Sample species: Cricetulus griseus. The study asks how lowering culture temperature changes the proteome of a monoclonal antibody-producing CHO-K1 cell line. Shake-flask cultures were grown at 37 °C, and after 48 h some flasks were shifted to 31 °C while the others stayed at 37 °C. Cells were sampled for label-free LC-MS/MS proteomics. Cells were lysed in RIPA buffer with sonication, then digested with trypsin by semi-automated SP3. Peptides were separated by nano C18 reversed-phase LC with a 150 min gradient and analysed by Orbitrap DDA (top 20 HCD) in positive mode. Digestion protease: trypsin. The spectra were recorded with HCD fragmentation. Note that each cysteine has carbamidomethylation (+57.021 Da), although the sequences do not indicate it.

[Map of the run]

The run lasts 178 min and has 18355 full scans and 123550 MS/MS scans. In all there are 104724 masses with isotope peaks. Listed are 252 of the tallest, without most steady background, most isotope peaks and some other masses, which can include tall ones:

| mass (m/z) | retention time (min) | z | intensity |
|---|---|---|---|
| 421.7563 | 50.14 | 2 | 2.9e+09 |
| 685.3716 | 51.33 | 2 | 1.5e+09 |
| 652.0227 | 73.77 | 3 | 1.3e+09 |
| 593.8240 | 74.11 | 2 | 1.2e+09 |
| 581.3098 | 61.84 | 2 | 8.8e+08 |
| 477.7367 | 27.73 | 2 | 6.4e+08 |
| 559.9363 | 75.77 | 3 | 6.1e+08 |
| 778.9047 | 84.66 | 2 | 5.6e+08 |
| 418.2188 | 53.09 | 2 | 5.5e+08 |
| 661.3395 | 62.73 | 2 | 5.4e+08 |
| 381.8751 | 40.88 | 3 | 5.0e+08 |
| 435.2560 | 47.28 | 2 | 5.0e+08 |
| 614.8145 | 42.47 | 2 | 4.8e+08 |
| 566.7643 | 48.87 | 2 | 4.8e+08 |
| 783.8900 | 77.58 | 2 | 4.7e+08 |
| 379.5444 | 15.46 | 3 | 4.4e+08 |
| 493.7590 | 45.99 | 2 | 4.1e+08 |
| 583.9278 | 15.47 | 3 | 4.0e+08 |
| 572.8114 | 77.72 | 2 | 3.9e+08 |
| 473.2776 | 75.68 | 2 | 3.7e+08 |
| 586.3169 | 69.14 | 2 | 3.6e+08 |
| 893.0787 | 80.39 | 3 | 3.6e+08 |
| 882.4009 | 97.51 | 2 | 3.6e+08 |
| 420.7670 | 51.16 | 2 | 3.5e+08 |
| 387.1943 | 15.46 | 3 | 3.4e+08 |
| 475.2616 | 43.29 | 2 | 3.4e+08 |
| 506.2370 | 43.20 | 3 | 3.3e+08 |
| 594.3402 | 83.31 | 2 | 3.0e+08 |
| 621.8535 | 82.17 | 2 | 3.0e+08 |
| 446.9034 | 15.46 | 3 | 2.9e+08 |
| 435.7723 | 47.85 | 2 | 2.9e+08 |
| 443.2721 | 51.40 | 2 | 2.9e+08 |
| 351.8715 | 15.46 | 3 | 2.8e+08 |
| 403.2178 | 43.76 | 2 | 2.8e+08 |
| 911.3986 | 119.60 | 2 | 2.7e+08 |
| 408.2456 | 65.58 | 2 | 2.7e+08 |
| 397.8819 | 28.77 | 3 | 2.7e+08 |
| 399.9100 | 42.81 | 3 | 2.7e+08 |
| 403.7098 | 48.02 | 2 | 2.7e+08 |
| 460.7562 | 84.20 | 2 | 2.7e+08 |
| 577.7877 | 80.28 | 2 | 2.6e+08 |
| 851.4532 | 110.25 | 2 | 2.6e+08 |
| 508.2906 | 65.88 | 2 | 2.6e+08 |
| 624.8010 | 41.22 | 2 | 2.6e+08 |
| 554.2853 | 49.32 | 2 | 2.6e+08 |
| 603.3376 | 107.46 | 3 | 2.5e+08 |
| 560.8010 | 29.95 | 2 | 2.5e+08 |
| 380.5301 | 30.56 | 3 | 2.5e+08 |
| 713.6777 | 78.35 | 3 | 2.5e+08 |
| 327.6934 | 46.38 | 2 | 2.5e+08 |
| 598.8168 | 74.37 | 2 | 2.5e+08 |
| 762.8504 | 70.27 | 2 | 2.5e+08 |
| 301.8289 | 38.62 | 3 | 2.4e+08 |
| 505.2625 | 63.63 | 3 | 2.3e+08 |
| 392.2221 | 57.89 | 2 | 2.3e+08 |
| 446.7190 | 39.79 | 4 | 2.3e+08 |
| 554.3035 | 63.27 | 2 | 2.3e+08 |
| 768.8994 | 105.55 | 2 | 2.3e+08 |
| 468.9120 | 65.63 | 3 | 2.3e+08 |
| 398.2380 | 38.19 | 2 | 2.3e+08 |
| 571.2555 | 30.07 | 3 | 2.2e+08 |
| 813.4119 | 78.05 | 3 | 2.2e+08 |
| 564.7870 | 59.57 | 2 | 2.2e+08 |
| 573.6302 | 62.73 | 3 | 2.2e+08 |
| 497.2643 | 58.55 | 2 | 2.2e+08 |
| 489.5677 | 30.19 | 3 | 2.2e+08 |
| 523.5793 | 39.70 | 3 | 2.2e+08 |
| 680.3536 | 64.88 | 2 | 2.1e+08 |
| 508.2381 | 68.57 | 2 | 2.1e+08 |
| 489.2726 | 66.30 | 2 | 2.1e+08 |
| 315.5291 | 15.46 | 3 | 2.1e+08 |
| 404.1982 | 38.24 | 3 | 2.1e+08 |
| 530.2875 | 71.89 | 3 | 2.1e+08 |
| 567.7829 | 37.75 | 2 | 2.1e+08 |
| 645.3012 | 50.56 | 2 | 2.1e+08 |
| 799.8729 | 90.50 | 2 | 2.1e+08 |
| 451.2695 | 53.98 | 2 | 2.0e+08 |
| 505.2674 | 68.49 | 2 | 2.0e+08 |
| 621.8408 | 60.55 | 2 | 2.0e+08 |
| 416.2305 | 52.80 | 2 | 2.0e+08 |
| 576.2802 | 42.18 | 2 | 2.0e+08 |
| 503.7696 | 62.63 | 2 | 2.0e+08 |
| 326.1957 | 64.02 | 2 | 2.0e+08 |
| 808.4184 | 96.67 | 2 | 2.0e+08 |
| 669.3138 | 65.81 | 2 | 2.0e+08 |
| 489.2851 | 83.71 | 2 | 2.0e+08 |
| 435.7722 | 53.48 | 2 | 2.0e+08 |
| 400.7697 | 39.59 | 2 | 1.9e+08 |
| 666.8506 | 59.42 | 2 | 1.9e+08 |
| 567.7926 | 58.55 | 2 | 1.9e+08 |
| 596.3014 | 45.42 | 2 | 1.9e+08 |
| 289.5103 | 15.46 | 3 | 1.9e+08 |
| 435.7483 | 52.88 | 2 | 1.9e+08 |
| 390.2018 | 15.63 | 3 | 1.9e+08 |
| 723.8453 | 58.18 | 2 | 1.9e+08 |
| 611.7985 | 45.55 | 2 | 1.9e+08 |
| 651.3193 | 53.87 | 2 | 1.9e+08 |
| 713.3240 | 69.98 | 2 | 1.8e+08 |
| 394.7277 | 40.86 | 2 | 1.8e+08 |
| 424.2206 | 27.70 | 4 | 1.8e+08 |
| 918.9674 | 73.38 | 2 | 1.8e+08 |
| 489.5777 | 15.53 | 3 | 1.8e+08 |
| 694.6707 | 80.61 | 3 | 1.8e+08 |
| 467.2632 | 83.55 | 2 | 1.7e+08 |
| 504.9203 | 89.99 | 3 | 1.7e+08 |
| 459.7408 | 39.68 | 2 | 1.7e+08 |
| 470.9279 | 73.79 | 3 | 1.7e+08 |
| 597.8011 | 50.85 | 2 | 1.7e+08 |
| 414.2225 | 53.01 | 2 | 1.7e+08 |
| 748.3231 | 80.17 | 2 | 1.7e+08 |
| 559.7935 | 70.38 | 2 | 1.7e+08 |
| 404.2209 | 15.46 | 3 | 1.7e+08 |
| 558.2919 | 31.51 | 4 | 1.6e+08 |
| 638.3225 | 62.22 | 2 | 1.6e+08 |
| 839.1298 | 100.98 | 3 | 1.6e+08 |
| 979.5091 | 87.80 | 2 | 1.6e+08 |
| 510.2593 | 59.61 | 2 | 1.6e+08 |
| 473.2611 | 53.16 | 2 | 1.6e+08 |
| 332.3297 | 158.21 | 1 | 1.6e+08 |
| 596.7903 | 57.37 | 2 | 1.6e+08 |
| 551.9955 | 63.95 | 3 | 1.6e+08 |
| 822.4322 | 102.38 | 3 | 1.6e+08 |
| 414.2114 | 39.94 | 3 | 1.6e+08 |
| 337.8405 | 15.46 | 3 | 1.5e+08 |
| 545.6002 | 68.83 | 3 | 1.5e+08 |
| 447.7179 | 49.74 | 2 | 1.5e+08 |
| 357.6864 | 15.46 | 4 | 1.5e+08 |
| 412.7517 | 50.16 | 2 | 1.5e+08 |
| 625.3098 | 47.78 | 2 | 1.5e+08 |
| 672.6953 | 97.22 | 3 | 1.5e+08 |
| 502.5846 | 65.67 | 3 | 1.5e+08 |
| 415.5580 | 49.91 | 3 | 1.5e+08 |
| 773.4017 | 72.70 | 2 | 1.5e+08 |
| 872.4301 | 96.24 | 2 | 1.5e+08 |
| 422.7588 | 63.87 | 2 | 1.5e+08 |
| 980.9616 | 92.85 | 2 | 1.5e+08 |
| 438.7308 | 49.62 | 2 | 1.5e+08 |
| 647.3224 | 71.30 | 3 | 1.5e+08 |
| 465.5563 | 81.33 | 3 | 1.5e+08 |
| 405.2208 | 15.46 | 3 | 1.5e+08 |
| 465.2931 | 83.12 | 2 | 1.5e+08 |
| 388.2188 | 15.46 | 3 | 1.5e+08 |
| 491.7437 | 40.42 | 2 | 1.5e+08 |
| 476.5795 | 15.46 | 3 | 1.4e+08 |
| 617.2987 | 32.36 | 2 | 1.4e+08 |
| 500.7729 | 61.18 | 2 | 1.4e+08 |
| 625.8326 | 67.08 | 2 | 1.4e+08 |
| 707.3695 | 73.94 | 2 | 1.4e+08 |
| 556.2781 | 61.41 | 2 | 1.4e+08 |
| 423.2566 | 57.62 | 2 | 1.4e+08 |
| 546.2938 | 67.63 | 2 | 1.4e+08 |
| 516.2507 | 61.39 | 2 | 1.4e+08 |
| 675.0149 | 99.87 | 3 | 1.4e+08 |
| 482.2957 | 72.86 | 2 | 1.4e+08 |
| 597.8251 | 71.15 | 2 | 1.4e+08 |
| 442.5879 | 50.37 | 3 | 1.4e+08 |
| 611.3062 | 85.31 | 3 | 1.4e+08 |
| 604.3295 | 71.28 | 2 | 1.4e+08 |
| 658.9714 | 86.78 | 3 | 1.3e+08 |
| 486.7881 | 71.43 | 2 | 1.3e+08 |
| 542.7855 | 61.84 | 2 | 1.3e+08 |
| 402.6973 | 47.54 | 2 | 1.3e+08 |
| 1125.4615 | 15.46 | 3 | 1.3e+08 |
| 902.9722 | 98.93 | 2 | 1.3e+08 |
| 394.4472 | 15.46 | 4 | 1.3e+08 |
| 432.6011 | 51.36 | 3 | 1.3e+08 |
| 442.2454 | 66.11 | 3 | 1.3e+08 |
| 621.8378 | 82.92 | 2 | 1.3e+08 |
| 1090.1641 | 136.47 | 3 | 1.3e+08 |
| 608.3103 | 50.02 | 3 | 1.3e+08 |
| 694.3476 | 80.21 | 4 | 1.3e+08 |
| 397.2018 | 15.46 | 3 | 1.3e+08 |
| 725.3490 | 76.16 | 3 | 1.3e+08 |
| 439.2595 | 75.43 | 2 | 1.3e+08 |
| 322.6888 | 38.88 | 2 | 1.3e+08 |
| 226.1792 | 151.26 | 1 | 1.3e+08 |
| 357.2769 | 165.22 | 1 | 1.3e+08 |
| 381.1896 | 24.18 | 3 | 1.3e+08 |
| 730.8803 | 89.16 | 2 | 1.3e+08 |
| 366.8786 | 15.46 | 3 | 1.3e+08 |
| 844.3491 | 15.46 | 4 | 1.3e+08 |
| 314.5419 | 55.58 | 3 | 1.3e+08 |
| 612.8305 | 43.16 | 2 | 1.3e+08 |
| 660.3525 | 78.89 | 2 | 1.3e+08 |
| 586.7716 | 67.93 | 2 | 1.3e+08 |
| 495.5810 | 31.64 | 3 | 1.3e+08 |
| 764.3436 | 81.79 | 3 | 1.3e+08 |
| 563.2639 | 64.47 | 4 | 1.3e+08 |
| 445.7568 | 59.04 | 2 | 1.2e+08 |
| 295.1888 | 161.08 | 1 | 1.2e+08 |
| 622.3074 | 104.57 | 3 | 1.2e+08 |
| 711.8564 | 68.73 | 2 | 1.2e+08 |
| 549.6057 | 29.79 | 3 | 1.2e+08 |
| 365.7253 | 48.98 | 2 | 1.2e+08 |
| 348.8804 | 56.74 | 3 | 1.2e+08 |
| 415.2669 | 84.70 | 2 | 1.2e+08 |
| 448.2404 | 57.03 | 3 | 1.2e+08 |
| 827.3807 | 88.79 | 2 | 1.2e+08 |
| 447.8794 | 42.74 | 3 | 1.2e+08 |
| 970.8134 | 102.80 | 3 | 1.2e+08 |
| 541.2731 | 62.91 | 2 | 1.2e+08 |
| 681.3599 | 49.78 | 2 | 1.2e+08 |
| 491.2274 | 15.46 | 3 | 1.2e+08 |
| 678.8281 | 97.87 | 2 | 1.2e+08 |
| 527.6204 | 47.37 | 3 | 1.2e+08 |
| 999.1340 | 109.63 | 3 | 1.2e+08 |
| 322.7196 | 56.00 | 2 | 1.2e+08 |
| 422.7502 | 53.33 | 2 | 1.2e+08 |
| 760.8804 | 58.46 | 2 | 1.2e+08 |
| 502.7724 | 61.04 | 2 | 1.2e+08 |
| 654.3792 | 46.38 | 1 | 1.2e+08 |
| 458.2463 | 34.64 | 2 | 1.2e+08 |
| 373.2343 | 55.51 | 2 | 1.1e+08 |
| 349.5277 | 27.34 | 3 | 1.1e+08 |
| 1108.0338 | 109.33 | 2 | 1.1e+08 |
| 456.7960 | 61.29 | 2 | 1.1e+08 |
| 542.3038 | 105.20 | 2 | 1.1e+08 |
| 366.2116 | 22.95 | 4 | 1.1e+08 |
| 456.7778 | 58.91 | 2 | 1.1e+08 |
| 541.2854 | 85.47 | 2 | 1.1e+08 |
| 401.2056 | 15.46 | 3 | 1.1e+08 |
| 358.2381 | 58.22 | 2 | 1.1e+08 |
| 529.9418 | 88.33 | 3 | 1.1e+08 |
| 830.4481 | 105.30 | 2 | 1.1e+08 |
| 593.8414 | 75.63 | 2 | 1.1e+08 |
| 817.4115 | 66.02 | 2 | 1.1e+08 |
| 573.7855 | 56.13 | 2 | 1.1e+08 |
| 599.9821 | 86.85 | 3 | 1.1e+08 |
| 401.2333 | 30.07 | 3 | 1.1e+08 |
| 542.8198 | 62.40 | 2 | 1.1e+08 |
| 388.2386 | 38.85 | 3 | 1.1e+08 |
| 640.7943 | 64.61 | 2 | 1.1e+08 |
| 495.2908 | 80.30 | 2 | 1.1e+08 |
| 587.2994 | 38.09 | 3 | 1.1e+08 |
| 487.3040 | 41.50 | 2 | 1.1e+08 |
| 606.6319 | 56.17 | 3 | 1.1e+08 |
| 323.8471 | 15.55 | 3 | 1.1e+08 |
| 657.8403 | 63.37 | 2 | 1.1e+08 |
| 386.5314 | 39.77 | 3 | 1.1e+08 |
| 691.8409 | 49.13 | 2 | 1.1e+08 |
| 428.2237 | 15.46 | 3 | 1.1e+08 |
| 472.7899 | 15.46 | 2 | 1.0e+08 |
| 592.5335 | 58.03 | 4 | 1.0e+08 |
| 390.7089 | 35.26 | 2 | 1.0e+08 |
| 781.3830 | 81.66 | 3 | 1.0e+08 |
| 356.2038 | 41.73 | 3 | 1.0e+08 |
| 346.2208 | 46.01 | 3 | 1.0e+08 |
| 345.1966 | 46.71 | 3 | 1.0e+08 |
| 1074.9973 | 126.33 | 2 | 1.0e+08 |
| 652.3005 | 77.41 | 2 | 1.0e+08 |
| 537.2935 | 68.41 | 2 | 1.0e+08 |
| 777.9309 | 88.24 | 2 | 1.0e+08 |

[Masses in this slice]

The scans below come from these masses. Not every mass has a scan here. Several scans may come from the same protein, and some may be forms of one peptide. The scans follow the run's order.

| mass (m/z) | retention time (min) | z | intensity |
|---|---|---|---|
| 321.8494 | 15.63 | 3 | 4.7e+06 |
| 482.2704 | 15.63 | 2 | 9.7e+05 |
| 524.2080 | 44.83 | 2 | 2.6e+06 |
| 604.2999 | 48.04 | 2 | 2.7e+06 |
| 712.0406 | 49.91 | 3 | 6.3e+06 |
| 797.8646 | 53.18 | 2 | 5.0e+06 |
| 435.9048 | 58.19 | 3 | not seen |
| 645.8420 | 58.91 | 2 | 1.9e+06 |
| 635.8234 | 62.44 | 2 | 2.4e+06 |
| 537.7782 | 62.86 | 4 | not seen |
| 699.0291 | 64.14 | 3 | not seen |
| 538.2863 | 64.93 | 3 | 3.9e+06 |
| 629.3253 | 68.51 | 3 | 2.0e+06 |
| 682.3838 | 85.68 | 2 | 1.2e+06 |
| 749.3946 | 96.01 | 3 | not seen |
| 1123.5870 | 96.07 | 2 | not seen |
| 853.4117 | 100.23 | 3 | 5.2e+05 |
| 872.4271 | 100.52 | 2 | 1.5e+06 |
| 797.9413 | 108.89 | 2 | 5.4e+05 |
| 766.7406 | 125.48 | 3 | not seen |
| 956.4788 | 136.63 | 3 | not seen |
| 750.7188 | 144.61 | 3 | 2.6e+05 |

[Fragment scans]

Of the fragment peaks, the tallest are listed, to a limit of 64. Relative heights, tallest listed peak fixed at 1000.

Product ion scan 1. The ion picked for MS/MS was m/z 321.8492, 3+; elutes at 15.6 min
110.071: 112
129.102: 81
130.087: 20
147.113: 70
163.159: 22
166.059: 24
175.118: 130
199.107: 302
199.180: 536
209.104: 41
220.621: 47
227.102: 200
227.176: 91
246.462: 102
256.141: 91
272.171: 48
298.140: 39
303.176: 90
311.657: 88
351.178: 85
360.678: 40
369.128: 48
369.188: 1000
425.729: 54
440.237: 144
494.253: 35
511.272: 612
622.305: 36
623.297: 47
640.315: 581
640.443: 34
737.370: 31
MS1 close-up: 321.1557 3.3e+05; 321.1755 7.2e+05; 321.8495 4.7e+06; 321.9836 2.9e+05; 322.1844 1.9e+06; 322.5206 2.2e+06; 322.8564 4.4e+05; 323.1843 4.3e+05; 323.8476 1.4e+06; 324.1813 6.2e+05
Best match: ILPEAHQR
How sure: almost certain, 99%
Not ruled out: none
Ions assigned: 175.12 (y1+) | 303.18 (y2+) | 440.24 (y3+) | 220.62 (y3++) | 511.27 (y4+) | 256.14 (y4++) | 640.32 (y5+) | 737.37 (y6+) | 369.19 (y6++) | 246.46 (y6+++) | 425.73 (y7++) | 227.18 (b2+) | 494.25 (y4-NH3+) | 622.31 (y5-H2O+) | 623.30 (y5-NH3+) | 311.66 (y5-H2O++) | 360.68 (y6-NH3++) | 199.18 (a2+) | 199.11 (internal PE-CO) | 209.10 (internal AH) | 227.10 (internal PE) | 298.14 (internal PEA) | 110.07 (imm. H)

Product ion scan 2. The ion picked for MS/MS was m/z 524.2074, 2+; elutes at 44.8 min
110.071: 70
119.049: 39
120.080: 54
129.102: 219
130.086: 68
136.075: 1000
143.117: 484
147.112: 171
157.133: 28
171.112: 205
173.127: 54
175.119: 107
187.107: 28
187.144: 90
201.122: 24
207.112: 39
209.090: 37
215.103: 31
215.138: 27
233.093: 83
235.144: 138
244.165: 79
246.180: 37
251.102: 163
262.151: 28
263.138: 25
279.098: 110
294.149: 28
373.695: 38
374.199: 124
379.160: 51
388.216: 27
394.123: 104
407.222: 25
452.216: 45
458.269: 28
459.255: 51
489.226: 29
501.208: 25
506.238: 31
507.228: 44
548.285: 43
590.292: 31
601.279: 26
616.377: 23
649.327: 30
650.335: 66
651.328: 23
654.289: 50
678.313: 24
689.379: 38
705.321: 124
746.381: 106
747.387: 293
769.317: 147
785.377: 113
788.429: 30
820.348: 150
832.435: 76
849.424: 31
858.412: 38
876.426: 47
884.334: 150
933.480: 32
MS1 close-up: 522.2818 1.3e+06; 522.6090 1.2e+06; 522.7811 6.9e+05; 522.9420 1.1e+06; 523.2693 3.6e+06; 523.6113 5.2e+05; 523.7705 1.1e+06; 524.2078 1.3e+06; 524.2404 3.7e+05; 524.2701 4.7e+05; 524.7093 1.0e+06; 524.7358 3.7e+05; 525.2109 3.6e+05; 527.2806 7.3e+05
Best match: YDDMASAM(+15.99)K
How sure: almost certain, 99%
Not ruled out: none
Ions assigned: 147.11 (y1+) | 294.15 (y2+) | 452.22 (y4+) | 654.29 (y6+) | 769.32 (y7+) | 884.33 (y8+) | 279.10 (b2+) | 394.12 (b3+) | 129.10 (y1-H2O+) | 130.09 (y1-NH3+) | 388.22 (y4-CH4SO+) | 459.26 (y5-CH4SO+) | 506.24 (y5-NH3+) | 590.29 (y6-CH4SO+) | 705.32 (y7-CH4SO+) | 820.35 (y8-CH4SO+) | 251.10 (a2+) | 136.08 (imm. Y)

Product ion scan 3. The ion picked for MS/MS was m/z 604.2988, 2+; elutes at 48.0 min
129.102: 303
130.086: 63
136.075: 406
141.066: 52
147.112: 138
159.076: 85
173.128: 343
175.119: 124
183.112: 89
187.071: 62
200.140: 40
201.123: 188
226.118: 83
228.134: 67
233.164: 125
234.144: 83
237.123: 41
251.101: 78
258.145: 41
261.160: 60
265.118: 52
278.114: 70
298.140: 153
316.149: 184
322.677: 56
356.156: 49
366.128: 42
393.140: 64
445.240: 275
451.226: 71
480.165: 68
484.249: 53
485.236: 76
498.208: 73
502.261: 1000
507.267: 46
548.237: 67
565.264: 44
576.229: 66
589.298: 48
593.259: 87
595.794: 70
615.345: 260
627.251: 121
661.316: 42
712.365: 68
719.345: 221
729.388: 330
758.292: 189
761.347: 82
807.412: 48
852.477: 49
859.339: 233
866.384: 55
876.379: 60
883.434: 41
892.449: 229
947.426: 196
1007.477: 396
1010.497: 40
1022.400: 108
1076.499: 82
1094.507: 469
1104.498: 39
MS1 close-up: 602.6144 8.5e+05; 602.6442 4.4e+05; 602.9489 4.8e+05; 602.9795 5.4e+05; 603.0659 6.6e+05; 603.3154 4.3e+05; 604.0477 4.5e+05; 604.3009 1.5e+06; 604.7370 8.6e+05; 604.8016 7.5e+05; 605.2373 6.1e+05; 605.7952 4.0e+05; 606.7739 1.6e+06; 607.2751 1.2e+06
Best match: LSDYNIGPNSK
How sure: almost certain, 99%
Not ruled out: none
Ions assigned: 147.11 (y1+) | 234.14 (y2+) | 445.24 (y4+) | 502.26 (y5+) | 615.35 (y6+) | 729.39 (y7+) | 892.45 (y8+) | 1007.48 (y9+) | 1094.51 (y10+) | 201.12 (b2+) | 316.15 (b3+) | 593.26 (b5+) | 129.10 (y1-H2O+) | 130.09 (y1-NH3+) | 484.25 (y5-H2O+) | 485.24 (y5-NH3+) | 712.37 (y7-NH3+) | 1076.50 (y10-H2O+) | 183.11 (b2-H2O+) | 298.14 (b3-H2O+) | 576.23 (b5-NH3+) | 173.13 (a2+) | 565.26 (a5+) | 200.14 (internal NI-CO) | 228.13 (internal NI) | 278.11 (internal YN) | 356.16 (internal GPNS) | 366.13 (internal SDY) | 393.14 (internal DYN) | 136.08 (imm. Y)
Looks chimeric with: GEYTMEYCR, charge 2, m/z 604.74; its peaks: 175.12 (y1+) | 187.07 (b2+) | 498.21 (y3+) | 627.25 (y4+) | 758.29 (y5+) | 859.34 (y6+) | 1022.40 (y7+)

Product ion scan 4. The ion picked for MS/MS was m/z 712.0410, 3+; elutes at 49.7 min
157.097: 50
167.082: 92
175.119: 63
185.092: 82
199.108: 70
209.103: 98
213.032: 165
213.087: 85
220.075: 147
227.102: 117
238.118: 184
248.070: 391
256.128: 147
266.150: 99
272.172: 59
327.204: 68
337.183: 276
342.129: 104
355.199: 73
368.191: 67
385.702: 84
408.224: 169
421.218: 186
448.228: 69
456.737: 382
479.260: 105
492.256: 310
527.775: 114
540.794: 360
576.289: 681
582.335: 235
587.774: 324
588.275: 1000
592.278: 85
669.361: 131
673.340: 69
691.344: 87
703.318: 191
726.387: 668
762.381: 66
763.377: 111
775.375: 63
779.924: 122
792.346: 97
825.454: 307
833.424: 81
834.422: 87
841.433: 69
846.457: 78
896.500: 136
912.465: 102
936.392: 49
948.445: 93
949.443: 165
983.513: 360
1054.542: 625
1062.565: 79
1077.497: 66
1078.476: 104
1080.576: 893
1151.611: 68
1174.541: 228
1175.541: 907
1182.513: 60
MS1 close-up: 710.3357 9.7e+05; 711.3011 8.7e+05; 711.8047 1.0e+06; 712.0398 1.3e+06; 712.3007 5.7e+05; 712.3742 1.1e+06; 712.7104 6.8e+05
Best match: HAPAAQPPAAAAPSAVGSPAAAPR
How sure: almost certain, 99%
Not ruled out: none
Ions assigned: 175.12 (y1+) | 272.17 (y2+) | 582.34 (y6+) | 669.36 (y7+) | 726.39 (y8+) | 825.45 (y9+) | 896.50 (y10+) | 1080.58 (y12+) | 540.79 (y12++) | 779.92 (y18++) | 209.10 (b2+) | 448.23 (b5+) | 576.29 (b6+) | 673.34 (b7+) | 385.70 (b8++) | 841.43 (b9+) | 421.22 (b9++) | 912.47 (b10+) | 456.74 (b10++) | 983.51 (b11+) | 492.26 (b11++) | 1054.54 (b12+) | 527.78 (b12++) | 1062.57 (y12-H2O+) | 157.10 (internal VG) | 167.08 (internal PS-H2O) | 185.09 (internal PS) | 238.12 (internal APS-H2O) | 256.13 (internal APS) | 266.15 (internal PPA) | 355.20 (internal PSAV) | 368.19 (internal PAAQ) | 408.22 (internal PPAAA) | 479.26 (internal PPAAAA)
Looks chimeric with: SCPEDAAVCAVDK, charge 2, m/z 711.30; its peaks: 248.07 (b2+) | 592.28 (y5+) | 691.34 (y6+) | 762.38 (y7+) | 948.45 (y9+) | 1174.54 (y11+)

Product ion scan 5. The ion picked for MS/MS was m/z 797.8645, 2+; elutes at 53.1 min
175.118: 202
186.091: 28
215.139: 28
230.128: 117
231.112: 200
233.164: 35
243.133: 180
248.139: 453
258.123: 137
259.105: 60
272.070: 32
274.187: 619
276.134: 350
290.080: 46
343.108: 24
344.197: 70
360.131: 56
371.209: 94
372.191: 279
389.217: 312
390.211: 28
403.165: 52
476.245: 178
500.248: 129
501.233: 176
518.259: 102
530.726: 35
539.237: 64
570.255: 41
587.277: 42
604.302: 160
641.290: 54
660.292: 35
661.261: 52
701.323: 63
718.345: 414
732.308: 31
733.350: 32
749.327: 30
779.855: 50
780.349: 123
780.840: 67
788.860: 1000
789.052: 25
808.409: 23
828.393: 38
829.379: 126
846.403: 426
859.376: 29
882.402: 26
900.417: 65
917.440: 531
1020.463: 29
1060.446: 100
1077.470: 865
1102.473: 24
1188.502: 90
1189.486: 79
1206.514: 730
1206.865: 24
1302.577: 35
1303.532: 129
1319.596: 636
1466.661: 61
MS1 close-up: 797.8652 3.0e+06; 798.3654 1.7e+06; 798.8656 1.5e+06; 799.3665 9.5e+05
Best match: QFLECAQNQSDVR
How sure: almost certain, 99%
Not ruled out: none
Ions assigned: 175.12 (y1+) | 274.19 (y2+) | 476.25 (y4+) | 604.30 (y5+) | 718.35 (y6+) | 846.40 (y7+) | 917.44 (y8+) | 1077.47 (y9+) | 539.24 (y9++) | 1319.60 (y11+) | 1466.66 (y12+) | 276.13 (b2+) | 389.22 (b3+) | 518.26 (b4+) | 749.33 (b6+) | 1206.51 (b10+) | 587.28 (y5-NH3+) | 701.32 (y6-NH3+) | 828.39 (y7-H2O+) | 829.38 (y7-NH3+) | 900.42 (y8-NH3+) | 1060.45 (y9-NH3+) | 530.73 (y9-NH3++) | 1302.58 (y11-NH3+) | 258.12 (b2-H2O+) | 259.11 (b2-NH3+) | 371.21 (b3-H2O+) | 372.19 (b3-NH3+) | 500.25 (b4-H2O+) | 501.23 (b4-NH3+) | 661.26 (b5-NH3+) | 859.38 (b7-H2O+) | 1188.50 (b10-H2O+) | 1189.49 (b10-NH3+) | 1303.53 (b11-H2O+) | 248.14 (a2+) | 788.86 (parent-H2O++) | 215.14 (internal LE-CO) | 243.13 (internal LE) | 272.07 (internal EC-H2O) | 290.08 (internal EC) | 360.13 (internal CAQ) | 403.17 (internal LEC)

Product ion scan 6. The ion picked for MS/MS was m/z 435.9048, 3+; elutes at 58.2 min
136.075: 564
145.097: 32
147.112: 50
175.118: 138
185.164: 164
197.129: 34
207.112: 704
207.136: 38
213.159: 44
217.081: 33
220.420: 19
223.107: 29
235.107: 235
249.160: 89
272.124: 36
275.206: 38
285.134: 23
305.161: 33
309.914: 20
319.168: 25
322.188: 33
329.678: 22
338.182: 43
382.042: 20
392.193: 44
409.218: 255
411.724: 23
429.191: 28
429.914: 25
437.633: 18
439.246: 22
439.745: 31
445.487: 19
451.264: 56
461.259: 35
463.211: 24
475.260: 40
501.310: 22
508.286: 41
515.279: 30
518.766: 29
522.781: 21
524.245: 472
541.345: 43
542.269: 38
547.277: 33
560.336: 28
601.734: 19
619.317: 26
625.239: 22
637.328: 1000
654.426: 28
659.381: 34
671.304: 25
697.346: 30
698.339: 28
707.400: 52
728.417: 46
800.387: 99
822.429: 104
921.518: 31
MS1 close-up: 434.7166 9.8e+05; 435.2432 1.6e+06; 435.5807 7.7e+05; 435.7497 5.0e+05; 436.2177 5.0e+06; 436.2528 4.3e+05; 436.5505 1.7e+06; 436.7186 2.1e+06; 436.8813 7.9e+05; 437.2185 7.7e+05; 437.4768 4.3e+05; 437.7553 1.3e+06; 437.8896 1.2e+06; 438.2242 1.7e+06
Best match: LVGDVDFEGVKK
How sure: highly likely, 90%
Not ruled out: none
Ions assigned: 147.11 (y1+) | 275.21 (y2+) | 560.34 (y5+) | 707.40 (y6+) | 822.43 (y7+) | 411.72 (y7++) | 461.26 (y8++) | 518.77 (y9++) | 547.28 (y10++) | 213.16 (b2+) | 185.16 (a2+)

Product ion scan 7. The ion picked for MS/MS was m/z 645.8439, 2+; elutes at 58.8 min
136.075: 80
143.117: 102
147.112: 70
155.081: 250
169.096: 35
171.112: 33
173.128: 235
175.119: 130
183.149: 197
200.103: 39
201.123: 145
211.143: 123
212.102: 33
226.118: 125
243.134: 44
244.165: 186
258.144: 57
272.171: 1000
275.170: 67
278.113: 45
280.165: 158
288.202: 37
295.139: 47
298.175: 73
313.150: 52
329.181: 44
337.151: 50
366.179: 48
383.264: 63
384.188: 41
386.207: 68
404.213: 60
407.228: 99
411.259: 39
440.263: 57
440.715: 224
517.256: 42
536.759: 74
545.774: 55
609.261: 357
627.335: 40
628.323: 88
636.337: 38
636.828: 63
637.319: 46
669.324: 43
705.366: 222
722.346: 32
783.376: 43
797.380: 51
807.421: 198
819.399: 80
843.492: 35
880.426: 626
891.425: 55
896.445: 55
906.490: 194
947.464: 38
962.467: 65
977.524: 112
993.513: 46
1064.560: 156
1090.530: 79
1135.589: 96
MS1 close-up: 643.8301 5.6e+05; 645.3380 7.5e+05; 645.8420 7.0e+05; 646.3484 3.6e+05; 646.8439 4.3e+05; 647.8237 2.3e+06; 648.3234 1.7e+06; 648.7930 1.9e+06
Best match: LSPLPGGPGAGDPR
How sure: highly likely, 95%
Not ruled out: none
Ions assigned: 175.12 (y1+) | 272.17 (y2+) | 669.32 (y7+) | 783.38 (y9+) | 880.43 (y10+) | 440.72 (y10++) | 993.51 (y11+) | 201.12 (b2+) | 298.18 (b3+) | 411.26 (b4+) | 280.17 (b3-H2O+) | 173.13 (a2+) | 383.26 (a4+) | 212.10 (internal PGG) | 366.18 (internal PGGPG)
Looks chimeric with: GPASAVTAEVYPK, charge 2, m/z 645.34; its peaks: 147.11 (y1+) | 155.08 (b2+) | 226.12 (b3+) | 244.17 (y2+) | 313.15 (b4+) | 384.19 (b5+) | 407.23 (y3+) | 807.42 (y7+) | 906.49 (y8+) | 977.52 (y9+) | 1064.56 (y10+)

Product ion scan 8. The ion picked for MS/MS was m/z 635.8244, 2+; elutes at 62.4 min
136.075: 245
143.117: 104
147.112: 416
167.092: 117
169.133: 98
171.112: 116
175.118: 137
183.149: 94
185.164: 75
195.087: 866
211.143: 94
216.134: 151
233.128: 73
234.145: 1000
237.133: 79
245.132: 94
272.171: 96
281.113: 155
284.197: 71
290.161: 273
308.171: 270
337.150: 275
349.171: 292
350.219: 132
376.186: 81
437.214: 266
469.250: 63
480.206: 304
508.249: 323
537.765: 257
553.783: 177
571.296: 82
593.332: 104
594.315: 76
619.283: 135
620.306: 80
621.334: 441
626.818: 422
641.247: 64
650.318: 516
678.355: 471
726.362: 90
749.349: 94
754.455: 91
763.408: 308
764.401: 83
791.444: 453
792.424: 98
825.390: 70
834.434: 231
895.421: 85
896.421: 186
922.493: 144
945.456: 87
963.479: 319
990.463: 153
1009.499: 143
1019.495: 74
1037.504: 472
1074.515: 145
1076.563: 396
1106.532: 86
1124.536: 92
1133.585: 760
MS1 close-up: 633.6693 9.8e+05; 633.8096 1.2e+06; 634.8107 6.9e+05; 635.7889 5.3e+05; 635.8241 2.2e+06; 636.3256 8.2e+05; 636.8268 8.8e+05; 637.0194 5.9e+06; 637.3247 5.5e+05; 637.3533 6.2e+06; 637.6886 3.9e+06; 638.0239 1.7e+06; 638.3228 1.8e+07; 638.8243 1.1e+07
Best match: HGLEAIGIMDSK
How sure: almost certain, 99%
Not ruled out: none
Ions assigned: 147.11 (y1+) | 234.15 (y2+) | 349.17 (y3+) | 480.21 (y4+) | 650.32 (y6+) | 834.43 (y8+) | 963.48 (y9+) | 1076.56 (y10+) | 1133.59 (y11+) | 195.09 (b2+) | 308.17 (b3+) | 437.21 (b4+) | 508.25 (b5+) | 621.33 (b6+) | 678.36 (b7+) | 791.44 (b8+) | 1037.50 (b10+) | 1124.54 (b11+) | 216.13 (y2-H2O+) | 290.16 (b3-H2O+) | 1019.50 (b10-H2O+) | 1106.53 (b11-H2O+) | 167.09 (a2+) | 626.82 (parent-H2O++) | 143.12 (internal GL-CO) | 171.11 (internal GL) | 245.13 (internal IM) | 284.20 (internal IGI)

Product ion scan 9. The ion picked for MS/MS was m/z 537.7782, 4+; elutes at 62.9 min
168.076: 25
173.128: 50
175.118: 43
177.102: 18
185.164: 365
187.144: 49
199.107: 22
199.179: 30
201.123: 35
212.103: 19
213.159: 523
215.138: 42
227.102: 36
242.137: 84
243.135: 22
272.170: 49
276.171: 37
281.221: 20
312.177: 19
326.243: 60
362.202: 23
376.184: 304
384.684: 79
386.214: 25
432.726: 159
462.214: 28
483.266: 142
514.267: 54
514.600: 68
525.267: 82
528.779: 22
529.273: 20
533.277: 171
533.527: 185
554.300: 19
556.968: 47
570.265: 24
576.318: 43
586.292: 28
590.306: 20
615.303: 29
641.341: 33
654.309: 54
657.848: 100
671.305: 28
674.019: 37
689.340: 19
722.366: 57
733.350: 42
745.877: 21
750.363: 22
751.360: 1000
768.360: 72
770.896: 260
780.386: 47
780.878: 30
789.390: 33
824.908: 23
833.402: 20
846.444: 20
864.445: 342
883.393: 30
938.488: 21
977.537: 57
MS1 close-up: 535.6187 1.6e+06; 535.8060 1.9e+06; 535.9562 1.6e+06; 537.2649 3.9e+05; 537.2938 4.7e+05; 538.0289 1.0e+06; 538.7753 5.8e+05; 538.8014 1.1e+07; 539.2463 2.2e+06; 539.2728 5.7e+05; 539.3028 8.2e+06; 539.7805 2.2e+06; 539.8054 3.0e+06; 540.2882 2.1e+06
Best match: QGFFKPEYGRPSLSAPNPR
How sure: almost certain, 99%
Not ruled out: none
Ions assigned: 175.12 (y1+) | 272.17 (y2+) | 386.21 (y3+) | 483.27 (y4+) | 242.14 (y4++) | 554.30 (y5+) | 641.34 (y6+) | 938.49 (y9+) | 576.32 (y11++) | 657.85 (y12++) | 722.37 (y13++) | 770.90 (y14++) | 514.27 (y14+++) | 556.97 (y15+++) | 674.02 (y18+++) | 168.08 (b2-H2O+) | 462.21 (b4-H2O+) | 590.31 (b5-H2O+) | 689.34 (b12-NH3++) | 745.88 (b13-NH3++) | 789.39 (b14-NH3++) | 824.91 (b15-NH3++) | 533.28 (parent-H2O++++) | 533.53 (parent-NH3++++) | 514.60 (y14+++ 13C)

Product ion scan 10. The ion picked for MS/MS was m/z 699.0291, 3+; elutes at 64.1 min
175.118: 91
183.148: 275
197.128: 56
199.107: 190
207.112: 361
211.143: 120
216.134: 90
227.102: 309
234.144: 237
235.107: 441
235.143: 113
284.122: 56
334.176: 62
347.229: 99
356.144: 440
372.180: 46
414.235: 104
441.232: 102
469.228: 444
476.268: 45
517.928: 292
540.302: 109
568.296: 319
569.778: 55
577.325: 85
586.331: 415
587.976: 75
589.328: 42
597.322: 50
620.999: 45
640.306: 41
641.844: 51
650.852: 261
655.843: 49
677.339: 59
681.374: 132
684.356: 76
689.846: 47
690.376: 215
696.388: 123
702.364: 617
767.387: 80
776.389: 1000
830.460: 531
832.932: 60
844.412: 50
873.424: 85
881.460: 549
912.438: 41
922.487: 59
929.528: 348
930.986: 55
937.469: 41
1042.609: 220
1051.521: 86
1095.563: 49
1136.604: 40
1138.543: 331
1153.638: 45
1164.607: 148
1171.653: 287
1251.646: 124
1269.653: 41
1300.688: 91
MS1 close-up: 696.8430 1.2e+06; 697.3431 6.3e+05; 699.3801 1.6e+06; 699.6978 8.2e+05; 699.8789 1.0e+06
Best match: SFVPLPTSKPEGHESLVDR
How sure: almost certain, 99%
Not ruled out: none
Ions assigned: 175.12 (y1+) | 589.33 (y5+) | 1138.54 (y10+) | 569.78 (y10++) | 677.34 (y12++) | 776.39 (y14++) | 832.93 (y15++) | 881.46 (y16++) | 587.98 (y16+++) | 930.99 (y17++) | 621.00 (y17+++) | 235.11 (b2+) | 334.18 (b3+) | 767.39 (y14-H2O++) | 922.49 (y17-NH3++) | 207.11 (a2+) | 284.12 (internal PEG) | 414.24 (internal PTSK)

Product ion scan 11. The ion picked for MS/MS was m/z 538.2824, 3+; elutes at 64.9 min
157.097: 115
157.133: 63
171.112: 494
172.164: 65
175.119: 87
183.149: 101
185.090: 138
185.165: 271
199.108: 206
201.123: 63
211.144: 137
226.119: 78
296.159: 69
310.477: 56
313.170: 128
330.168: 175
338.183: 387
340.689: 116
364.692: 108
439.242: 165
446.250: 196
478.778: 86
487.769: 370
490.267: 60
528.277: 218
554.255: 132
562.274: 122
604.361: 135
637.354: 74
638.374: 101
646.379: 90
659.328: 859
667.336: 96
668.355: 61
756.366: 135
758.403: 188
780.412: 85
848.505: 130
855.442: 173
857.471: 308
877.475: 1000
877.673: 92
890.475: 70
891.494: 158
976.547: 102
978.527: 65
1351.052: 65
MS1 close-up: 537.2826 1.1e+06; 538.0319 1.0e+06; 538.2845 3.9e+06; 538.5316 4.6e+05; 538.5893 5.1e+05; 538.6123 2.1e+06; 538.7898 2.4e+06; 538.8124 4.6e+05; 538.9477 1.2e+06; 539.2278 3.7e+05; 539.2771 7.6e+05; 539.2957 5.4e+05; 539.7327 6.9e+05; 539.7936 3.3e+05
Best match: GIKDNPMVVPLCNR
How sure: almost certain, 99%
Not ruled out: none
Ions assigned: 175.12 (y1+) | 562.27 (y4+) | 659.33 (y5+) | 330.17 (y5++) | 758.40 (y6+) | 857.47 (y7+) | 171.11 (b2+) | 528.28 (b5+) | 313.17 (b6++) | 756.37 (b7+) | 855.44 (b8+) | 199.11 (b4-NH3++)

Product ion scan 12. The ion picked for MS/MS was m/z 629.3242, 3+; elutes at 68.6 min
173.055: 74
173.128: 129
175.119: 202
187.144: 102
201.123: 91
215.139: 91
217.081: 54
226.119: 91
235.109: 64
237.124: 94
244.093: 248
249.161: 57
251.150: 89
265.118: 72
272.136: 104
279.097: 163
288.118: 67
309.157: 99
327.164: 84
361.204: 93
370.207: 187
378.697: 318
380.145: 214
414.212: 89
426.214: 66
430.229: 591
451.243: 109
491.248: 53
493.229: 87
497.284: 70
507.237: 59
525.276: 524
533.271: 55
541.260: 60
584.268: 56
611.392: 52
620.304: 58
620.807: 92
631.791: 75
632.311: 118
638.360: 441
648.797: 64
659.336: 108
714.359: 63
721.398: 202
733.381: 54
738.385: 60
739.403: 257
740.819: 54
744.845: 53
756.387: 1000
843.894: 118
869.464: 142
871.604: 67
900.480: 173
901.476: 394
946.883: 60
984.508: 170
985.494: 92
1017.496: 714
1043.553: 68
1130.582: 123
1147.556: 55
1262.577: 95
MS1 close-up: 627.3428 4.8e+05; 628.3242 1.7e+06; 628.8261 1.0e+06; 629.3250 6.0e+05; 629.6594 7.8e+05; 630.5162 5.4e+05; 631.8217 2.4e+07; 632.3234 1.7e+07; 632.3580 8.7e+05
Best match: RDPGVITYDLPTQPGEK
How sure: almost certain, 99%
Not ruled out: none
Ions assigned: 430.23 (y4+) | 659.34 (y6+) | 756.39 (y7+) | 378.70 (y7++) | 869.46 (y8+) | 1147.56 (y10+) | 272.14 (b2+) | 525.28 (b5+) | 638.36 (b6+) | 739.40 (b7+) | 370.21 (b7++) | 1017.50 (b9+) | 1130.58 (b10+) | 541.26 (y5-NH3+) | 721.40 (b7-H2O+) | 361.20 (b7-H2O++) | 497.28 (a5+) | 187.14 (internal IT-CO) | 215.14 (internal IT) | 226.12 (internal QP) | 237.12 (internal TY-CO) | 265.12 (internal TY) | 279.10 (internal YD) | 309.16 (internal PTQ-H2O) | 327.16 (internal PTQ) | 380.15 (internal TYD) | 493.23 (internal ITYD)

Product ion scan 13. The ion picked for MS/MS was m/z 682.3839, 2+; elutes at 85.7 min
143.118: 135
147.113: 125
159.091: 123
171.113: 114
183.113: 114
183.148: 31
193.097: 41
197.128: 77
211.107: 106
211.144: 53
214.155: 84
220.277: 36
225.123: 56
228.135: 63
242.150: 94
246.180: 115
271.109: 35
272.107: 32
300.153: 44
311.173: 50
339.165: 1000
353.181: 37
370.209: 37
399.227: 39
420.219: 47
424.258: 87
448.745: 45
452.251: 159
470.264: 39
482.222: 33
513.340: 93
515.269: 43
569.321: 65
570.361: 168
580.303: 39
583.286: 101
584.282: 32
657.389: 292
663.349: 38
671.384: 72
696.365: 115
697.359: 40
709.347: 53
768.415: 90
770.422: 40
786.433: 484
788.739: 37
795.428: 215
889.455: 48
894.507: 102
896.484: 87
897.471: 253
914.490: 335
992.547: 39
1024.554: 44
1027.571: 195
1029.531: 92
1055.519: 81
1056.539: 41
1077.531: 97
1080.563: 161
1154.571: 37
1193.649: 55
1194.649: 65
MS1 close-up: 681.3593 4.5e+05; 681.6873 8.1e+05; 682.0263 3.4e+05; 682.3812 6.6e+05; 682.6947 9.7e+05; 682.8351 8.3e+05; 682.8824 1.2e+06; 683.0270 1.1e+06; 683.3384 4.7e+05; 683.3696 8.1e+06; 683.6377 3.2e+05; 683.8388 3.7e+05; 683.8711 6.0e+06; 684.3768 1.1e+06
Best match: AVLGEVVLYSGTR
How sure: almost certain, 99%
Not ruled out: none
Ions assigned: 420.22 (y4+) | 583.29 (y5+) | 696.37 (y6+) | 795.43 (y7+) | 894.51 (y8+) | 1080.56 (y10+) | 1193.65 (y11+) | 171.11 (b2+) | 470.26 (b5+) | 569.32 (b6+) | 452.25 (b5-H2O+) | 143.12 (a2+) | 1194.65 (y11+ 13C)

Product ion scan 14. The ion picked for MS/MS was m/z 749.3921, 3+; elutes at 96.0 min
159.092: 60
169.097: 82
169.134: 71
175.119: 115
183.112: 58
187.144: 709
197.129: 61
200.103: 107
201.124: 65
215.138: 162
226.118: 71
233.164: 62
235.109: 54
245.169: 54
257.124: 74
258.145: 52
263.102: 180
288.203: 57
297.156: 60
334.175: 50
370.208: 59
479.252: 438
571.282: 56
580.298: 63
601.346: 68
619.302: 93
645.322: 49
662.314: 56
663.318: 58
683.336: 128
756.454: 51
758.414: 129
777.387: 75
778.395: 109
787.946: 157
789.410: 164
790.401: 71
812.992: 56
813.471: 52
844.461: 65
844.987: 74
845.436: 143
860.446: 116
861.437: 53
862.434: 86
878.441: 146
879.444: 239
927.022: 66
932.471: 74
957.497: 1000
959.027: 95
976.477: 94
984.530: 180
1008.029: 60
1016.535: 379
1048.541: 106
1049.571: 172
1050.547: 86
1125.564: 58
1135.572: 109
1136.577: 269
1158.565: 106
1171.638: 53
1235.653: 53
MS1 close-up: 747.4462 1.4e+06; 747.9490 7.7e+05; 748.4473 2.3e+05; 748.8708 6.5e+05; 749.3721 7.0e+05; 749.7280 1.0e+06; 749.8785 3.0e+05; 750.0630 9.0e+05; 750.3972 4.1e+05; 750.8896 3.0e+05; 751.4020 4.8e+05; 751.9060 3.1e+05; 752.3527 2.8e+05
Best match: AQGLYETVNVTIPAGIQTDQK
How sure: almost certain, 99%
Not ruled out: none
Ions assigned: 619.30 (y5+) | 789.41 (y7+) | 860.45 (y8+) | 957.50 (y9+) | 479.25 (y9++) | 1171.64 (y11+) | 200.10 (b2+) | 257.12 (b3+) | 370.21 (b4+) | 662.31 (b6+) | 862.43 (b8+) | 976.48 (b9+) | 258.15 (y2-NH3+) | 1158.57 (b11-H2O+) | 226.12 (internal PAG) | 334.18 (internal GLY)
Looks chimeric with: FDVSGLTTEQMLR, charge 2, m/z 748.87; its peaks: 175.12 (y1+) | 263.10 (b2+) | 288.20 (y2+) | 777.39 (y6+) | 878.44 (y7+) | 1048.54 (y9+) | 1135.57 (y10+)

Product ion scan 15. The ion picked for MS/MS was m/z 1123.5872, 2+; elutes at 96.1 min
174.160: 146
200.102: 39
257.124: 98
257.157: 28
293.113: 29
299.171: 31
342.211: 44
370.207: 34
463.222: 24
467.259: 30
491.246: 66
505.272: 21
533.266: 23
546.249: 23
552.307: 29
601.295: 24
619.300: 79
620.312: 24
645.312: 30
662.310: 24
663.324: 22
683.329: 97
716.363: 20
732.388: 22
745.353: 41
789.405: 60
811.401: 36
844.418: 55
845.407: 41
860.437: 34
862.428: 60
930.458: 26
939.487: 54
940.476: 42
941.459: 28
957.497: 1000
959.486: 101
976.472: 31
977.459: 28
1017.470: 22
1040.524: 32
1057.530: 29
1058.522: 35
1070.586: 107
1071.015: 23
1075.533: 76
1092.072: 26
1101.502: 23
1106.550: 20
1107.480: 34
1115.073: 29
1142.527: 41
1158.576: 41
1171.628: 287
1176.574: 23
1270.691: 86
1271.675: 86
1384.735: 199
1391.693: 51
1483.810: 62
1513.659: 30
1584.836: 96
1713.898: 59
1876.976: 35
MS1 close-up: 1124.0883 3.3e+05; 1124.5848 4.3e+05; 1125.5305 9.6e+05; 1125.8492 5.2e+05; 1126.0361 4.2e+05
The same neutral mass as scan 14, in a different charge state and at about the same time. The peaks in common include scan 14's b6+, b8+, b9+, y5+, y7+, y8+, y9+ and y11+.
Best match: AQGLYETVNVTIPAGIQTDQK
How sure: almost certain, 99%
Not ruled out: none
Ions assigned: 491.25 (y4+) | 619.30 (y5+) | 732.39 (y6+) | 789.41 (y7+) | 860.44 (y8+) | 957.50 (y9+) | 1070.59 (y10+) | 1171.63 (y11+) | 1270.69 (y12+) | 1384.74 (y13+) | 1483.81 (y14+) | 1584.84 (y15+) | 1713.90 (y16+) | 1876.98 (y17+) | 200.10 (b2+) | 257.12 (b3+) | 370.21 (b4+) | 533.27 (b5+) | 662.31 (b6+) | 862.43 (b8+) | 976.47 (b9+) | 1075.53 (b10+) | 1176.57 (b11+) | 601.30 (y5-H2O+) | 939.49 (y9-H2O+) | 940.48 (y9-NH3+) | 930.46 (y17-NH3++) | 745.35 (b7-H2O+) | 844.42 (b8-H2O+) | 845.41 (b8-NH3+) | 1057.53 (b10-H2O+) | 1058.52 (b10-NH3+) | 1158.58 (b11-H2O+) | 1271.68 (b12-H2O+) | 342.21 (a4+) | 505.27 (a5+) | 1115.07 (parent-NH3++) | 293.11 (internal YE) | 299.17 (internal QGL) | 467.26 (internal PAGIQ)

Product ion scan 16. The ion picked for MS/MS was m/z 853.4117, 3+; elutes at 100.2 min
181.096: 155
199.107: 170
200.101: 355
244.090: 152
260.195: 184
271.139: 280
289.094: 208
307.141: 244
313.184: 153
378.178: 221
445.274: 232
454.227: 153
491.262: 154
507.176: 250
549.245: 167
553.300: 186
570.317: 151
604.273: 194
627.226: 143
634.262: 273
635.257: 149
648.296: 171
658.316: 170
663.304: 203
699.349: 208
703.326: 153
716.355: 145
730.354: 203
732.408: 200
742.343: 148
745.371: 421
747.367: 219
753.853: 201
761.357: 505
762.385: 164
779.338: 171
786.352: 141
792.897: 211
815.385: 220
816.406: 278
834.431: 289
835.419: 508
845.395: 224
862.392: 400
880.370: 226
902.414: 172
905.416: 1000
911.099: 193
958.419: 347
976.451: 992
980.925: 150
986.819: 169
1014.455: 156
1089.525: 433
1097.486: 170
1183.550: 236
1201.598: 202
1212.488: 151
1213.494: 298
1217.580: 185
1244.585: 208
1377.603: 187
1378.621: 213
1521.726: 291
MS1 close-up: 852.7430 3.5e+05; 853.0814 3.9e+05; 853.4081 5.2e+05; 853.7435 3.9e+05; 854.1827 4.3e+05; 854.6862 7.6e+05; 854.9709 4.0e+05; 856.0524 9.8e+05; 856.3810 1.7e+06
Best match: QALSAVYTPTFCQLACGQDGQLK selected as M+2
How sure: almost certain, 99%
Not ruled out: none
Ions assigned: 260.20 (y2+) | 445.27 (y4+) | 745.37 (y7+) | 905.42 (y8+) | 976.45 (y9+) | 1089.53 (y10+) | 1217.58 (y11+) | 1377.60 (y12+) | 200.10 (b2+) | 313.18 (b3+) | 570.32 (b6+) | 834.43 (b8+) | 958.42 (y9-H2O+) | 753.85 (y13-H2O++) | 454.23 (b5-NH3+) | 553.30 (b6-NH3+) | 716.36 (b7-NH3+) | 816.41 (b8-H2O+) | 289.09 (internal ACG) | 549.25 (internal FCQL) | 634.26 (internal PTFCQ)

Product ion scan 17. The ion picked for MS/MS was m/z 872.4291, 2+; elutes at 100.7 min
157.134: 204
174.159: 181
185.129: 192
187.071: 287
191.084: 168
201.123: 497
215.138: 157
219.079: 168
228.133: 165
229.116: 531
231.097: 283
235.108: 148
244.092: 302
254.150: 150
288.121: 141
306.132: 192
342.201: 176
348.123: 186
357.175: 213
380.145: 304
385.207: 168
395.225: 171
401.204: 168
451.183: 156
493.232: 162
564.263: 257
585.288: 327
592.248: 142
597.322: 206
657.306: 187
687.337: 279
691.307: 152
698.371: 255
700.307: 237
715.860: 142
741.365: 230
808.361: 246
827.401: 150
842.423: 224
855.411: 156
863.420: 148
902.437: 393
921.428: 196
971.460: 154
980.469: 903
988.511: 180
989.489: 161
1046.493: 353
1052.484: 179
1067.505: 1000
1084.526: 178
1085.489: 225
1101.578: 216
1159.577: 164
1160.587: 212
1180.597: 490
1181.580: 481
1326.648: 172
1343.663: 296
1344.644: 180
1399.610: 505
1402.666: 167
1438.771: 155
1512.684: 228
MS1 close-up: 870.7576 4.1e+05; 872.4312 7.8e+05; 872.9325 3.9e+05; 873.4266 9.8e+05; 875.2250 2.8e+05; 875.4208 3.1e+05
Best match: DLLNELGSPKEELTEG
How sure: highly likely, 90%
Not ruled out: none
Ions assigned: 306.13 (y3+) | 902.44 (y8+) | 989.49 (y9+) | 1046.49 (y10+) | 1159.58 (y11+) | 1402.67 (y13+) | 229.12 (b2+) | 342.20 (b3+) | 585.29 (b5+) | 698.37 (b6+) | 842.42 (b8+) | 1438.77 (b13+) | 187.07 (y2-H2O+) | 288.12 (y3-H2O+) | 401.20 (y4-H2O+) | 971.46 (y9-H2O+) | 201.12 (a2+) | 863.42 (parent-H2O++) | 357.18 (internal LNE) | 597.32 (internal PKEEL) | 1160.59 (y11+ 13C)
Looks chimeric with: LASEYLSPEEMVTFK, charge 2, m/z 872.42; its peaks: 185.13 (b2+) | 395.23 (y3+) | 564.26 (b5+) | 980.47 (y8+) | 1067.51 (y9+)

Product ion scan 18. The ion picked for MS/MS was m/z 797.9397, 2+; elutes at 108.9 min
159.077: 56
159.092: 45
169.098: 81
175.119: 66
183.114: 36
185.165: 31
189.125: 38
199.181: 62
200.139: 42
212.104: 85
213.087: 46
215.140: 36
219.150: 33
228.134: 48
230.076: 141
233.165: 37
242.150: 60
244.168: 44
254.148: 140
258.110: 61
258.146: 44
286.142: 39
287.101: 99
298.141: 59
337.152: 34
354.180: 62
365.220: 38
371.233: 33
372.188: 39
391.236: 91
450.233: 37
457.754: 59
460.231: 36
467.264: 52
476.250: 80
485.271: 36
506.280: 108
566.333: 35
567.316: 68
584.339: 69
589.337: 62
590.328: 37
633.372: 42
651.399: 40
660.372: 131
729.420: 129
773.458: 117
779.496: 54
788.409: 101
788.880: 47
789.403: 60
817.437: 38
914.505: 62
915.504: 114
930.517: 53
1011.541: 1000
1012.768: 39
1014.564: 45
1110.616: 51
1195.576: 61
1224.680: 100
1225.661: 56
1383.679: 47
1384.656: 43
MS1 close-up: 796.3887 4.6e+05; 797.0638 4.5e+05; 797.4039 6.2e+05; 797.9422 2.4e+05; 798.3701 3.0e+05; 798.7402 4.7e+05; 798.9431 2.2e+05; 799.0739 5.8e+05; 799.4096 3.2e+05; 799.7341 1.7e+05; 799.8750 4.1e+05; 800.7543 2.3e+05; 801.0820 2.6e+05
Best match: GTLVNVPPPFLGMPR
How sure: almost certain, 99%
Not ruled out: none
Ions assigned: 175.12 (y1+) | 460.23 (y4+) | 817.44 (y7+) | 914.51 (y8+) | 457.75 (y8++) | 1011.54 (y9+) | 506.28 (y9++) | 1110.62 (y10+) | 159.08 (b2+) | 371.23 (b4+) | 485.27 (b5+) | 584.34 (b6+) | 254.15 (b3-H2O+) | 467.26 (b5-H2O+) | 566.33 (b6-H2O+) | 567.32 (b6-NH3+) | 244.17 (a3+) | 215.14 (internal TL) | 391.24 (internal VPPP)

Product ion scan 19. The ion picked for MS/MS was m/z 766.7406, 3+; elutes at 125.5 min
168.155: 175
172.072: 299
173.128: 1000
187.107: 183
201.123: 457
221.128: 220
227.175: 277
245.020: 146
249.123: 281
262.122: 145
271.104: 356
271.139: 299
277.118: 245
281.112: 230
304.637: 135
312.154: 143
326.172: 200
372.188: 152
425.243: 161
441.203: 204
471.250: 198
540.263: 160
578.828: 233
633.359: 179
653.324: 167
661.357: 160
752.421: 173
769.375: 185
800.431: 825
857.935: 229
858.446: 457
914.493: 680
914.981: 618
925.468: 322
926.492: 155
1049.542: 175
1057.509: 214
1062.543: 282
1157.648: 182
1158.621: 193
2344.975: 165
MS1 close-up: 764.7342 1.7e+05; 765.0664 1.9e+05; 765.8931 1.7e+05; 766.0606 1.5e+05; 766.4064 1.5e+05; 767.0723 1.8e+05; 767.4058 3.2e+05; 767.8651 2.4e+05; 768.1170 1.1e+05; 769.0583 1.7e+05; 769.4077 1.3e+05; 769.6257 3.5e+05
Best match: SLGNVIDPLDVIHGVSLQGLHD
How sure: highly likely, 90%
Not ruled out: none
Ions assigned: 271.10 (y2+) | 441.20 (y4+) | 769.38 (y7+) | 925.47 (y9+) | 1062.54 (y10+) | 800.43 (y15++) | 857.94 (y16++) | 914.49 (y17++) | 1049.54 (y20++) | 201.12 (b2+) | 372.19 (b4+) | 471.25 (b5+) | 173.13 (a2+) | 172.07 (internal GN) | 187.11 (internal VS) | 271.14 (internal GNV) | 326.17 (internal IDP)

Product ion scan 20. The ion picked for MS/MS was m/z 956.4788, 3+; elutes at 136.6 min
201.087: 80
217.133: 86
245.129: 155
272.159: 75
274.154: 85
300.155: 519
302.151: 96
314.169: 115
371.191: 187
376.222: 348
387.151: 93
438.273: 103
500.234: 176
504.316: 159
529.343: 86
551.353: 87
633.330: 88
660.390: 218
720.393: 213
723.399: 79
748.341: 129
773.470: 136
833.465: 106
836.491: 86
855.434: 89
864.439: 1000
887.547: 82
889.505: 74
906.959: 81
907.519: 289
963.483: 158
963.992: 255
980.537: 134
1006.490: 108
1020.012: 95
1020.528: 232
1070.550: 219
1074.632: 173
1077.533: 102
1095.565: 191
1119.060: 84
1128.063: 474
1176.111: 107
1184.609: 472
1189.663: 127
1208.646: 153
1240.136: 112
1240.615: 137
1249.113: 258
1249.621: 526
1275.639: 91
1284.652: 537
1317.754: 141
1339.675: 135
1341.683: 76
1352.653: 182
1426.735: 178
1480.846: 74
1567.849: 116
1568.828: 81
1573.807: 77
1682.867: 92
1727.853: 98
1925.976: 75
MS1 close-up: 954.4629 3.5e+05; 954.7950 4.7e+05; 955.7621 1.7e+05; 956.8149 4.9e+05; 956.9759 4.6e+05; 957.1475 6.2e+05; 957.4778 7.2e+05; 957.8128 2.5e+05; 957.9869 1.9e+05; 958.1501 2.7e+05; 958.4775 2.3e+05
Best match: DAIAELDTLNEDSYKDSTLIMQLLR
How sure: almost certain, 99%
Not ruled out: none
Ions assigned: 529.34 (y4+) | 660.39 (y5+) | 773.47 (y6+) | 1074.63 (y9+) | 1189.66 (y10+) | 1317.75 (y11+) | 1567.85 (y13+) | 1682.87 (y14+) | 1925.98 (y16+) | 963.48 (y16++) | 1020.01 (y17++) | 1070.55 (y18++) | 1128.06 (y19++) | 1184.61 (y20++) | 1249.11 (y21++) | 1284.65 (y22++) | 300.16 (b3+) | 371.19 (b4+) | 500.23 (b5+) | 1119.06 (y19-H2O++) | 1176.11 (y20-NH3++) | 1240.14 (y21-H2O++) | 1240.62 (y21-NH3++) | 1275.64 (y22-H2O++) | 272.16 (a3+) | 201.09 (internal AE) | 245.13 (internal IM) | 314.17 (internal IAE) | 963.99 (y16++ 13C) | 1249.62 (y21++ 13C)

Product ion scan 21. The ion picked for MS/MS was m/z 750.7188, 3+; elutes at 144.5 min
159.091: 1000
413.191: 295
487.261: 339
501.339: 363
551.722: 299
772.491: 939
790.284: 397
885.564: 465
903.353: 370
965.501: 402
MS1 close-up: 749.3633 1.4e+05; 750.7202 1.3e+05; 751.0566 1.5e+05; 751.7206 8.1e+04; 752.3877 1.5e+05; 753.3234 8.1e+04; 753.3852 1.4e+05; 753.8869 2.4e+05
Best match: TEDIAEEDLYWLSALLQLK
How sure: about even, 60%
Not ruled out: anything else (about even, 40%)
Ions assigned: 501.34 (y4+) | 772.49 (y7+) | 885.56 (y8+) | 903.35 (b8+) | 159.09 (imm. W)

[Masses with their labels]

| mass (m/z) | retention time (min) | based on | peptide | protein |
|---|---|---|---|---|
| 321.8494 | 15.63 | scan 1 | ILPEAHQR | U6 snRNA-associated Sm-like protein LSm2 (A0A061IM03) |
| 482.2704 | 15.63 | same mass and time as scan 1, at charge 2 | ILPEAHQR | U6 snRNA-associated Sm-like protein LSm2 (A0A061IM03) |
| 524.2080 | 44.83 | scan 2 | YDDMASAM(+15.99)K | Ywhah |
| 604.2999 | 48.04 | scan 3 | LSDYNIGPNSK | Ubl4a |
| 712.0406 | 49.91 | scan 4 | HAPAAQPPAAAAPSAVGSPAAAPR | Coiled-coil-helix-coiled-coil-helix domain-containing protein 2 (G3I2L7) |
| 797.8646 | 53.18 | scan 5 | QFLECAQNQSDVR | Coiled-coil-helix-coiled-coil-helix domain-containing protein 2 (G3I2L7) |
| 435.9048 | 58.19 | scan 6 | LVGDVDFEGVKK | Mthfd2 |
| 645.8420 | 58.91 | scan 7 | LSPLPGGPGAGDPR | Nab2 |
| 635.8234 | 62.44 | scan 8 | HGLEAIGIMDSK | U6 snRNA-associated Sm-like protein LSm2 (A0A061IM03) |
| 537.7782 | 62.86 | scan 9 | QGFFKPEYGRPSLSAPNPR | U6 snRNA-associated Sm-like protein LSm2 (A0A061IM03) |
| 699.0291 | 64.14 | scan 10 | SFVPLPTSKPEGHESLVDR | U6 snRNA-associated Sm-like protein LSm2 (A0A061IM03) |
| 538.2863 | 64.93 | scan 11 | GIKDNPMVVPLCNR | U6 snRNA-associated Sm-like protein LSm2 (A0A061IM03) |
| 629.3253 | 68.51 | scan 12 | RDPGVITYDLPTQPGEK | U6 snRNA-associated Sm-like protein LSm2 (A0A061IM03) |
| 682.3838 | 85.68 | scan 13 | AVLGEVVLYSGTR | U6 snRNA-associated Sm-like protein LSm2 (A0A061IM03) |
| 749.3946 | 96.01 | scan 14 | AQGLYETVNVTIPAGIQTDQK | Dnaja3 |
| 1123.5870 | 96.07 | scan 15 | AQGLYETVNVTIPAGIQTDQK | Dnaja3 |
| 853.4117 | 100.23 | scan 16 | QALSAVYTPTFCQLACGQDGQLK selected as M+2 | Ribonucleoprotein PTB-binding 1 (G3H6D0) |
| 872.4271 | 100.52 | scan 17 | DLLNELGSPKEELTEG | Wdr11 |
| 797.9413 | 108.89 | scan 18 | GTLVNVPPPFLGMPR | U6 snRNA-associated Sm-like protein LSm2 (A0A061IM03) |
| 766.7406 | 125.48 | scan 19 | SLGNVIDPLDVIHGVSLQGLHD | U6 snRNA-associated Sm-like protein LSm2 (A0A061IM03) |
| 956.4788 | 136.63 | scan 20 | DAIAELDTLNEDSYKDSTLIMQLLR | Ywhah |
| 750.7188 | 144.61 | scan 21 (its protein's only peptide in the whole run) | TEDIAEEDLYWLSALLQLK (uncertain) | Mcm3ap, if the peptide is right (rests on one peptide) |

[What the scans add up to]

- Scans 1, 8, 9, 10, 11, 12, 13, 18 and 19: 9 peptides of U6 snRNA-associated Sm-like protein LSm2 (H671_1g2778, A0A061IM03). These scans cover residues 426-438, 497-513, 540-558, 831-857, 876-889, 924-931, 1120-1141 and 1221-1239 of its 2389 residues.
- Scans 2 and 20: 2 peptides of 14-3-3 protein eta isoform X2 (Ywhah, A0A3L7INR8). These scans cover residues 20-28 and 203-227 of its 246 residues.
- Scans 4 and 5: 2 peptides of Coiled-coil-helix-coiled-coil-helix domain-containing protein 2 (LOC100754041, G3I2L7). These scans cover residues 28-51 and 121-133 of its 152 residues.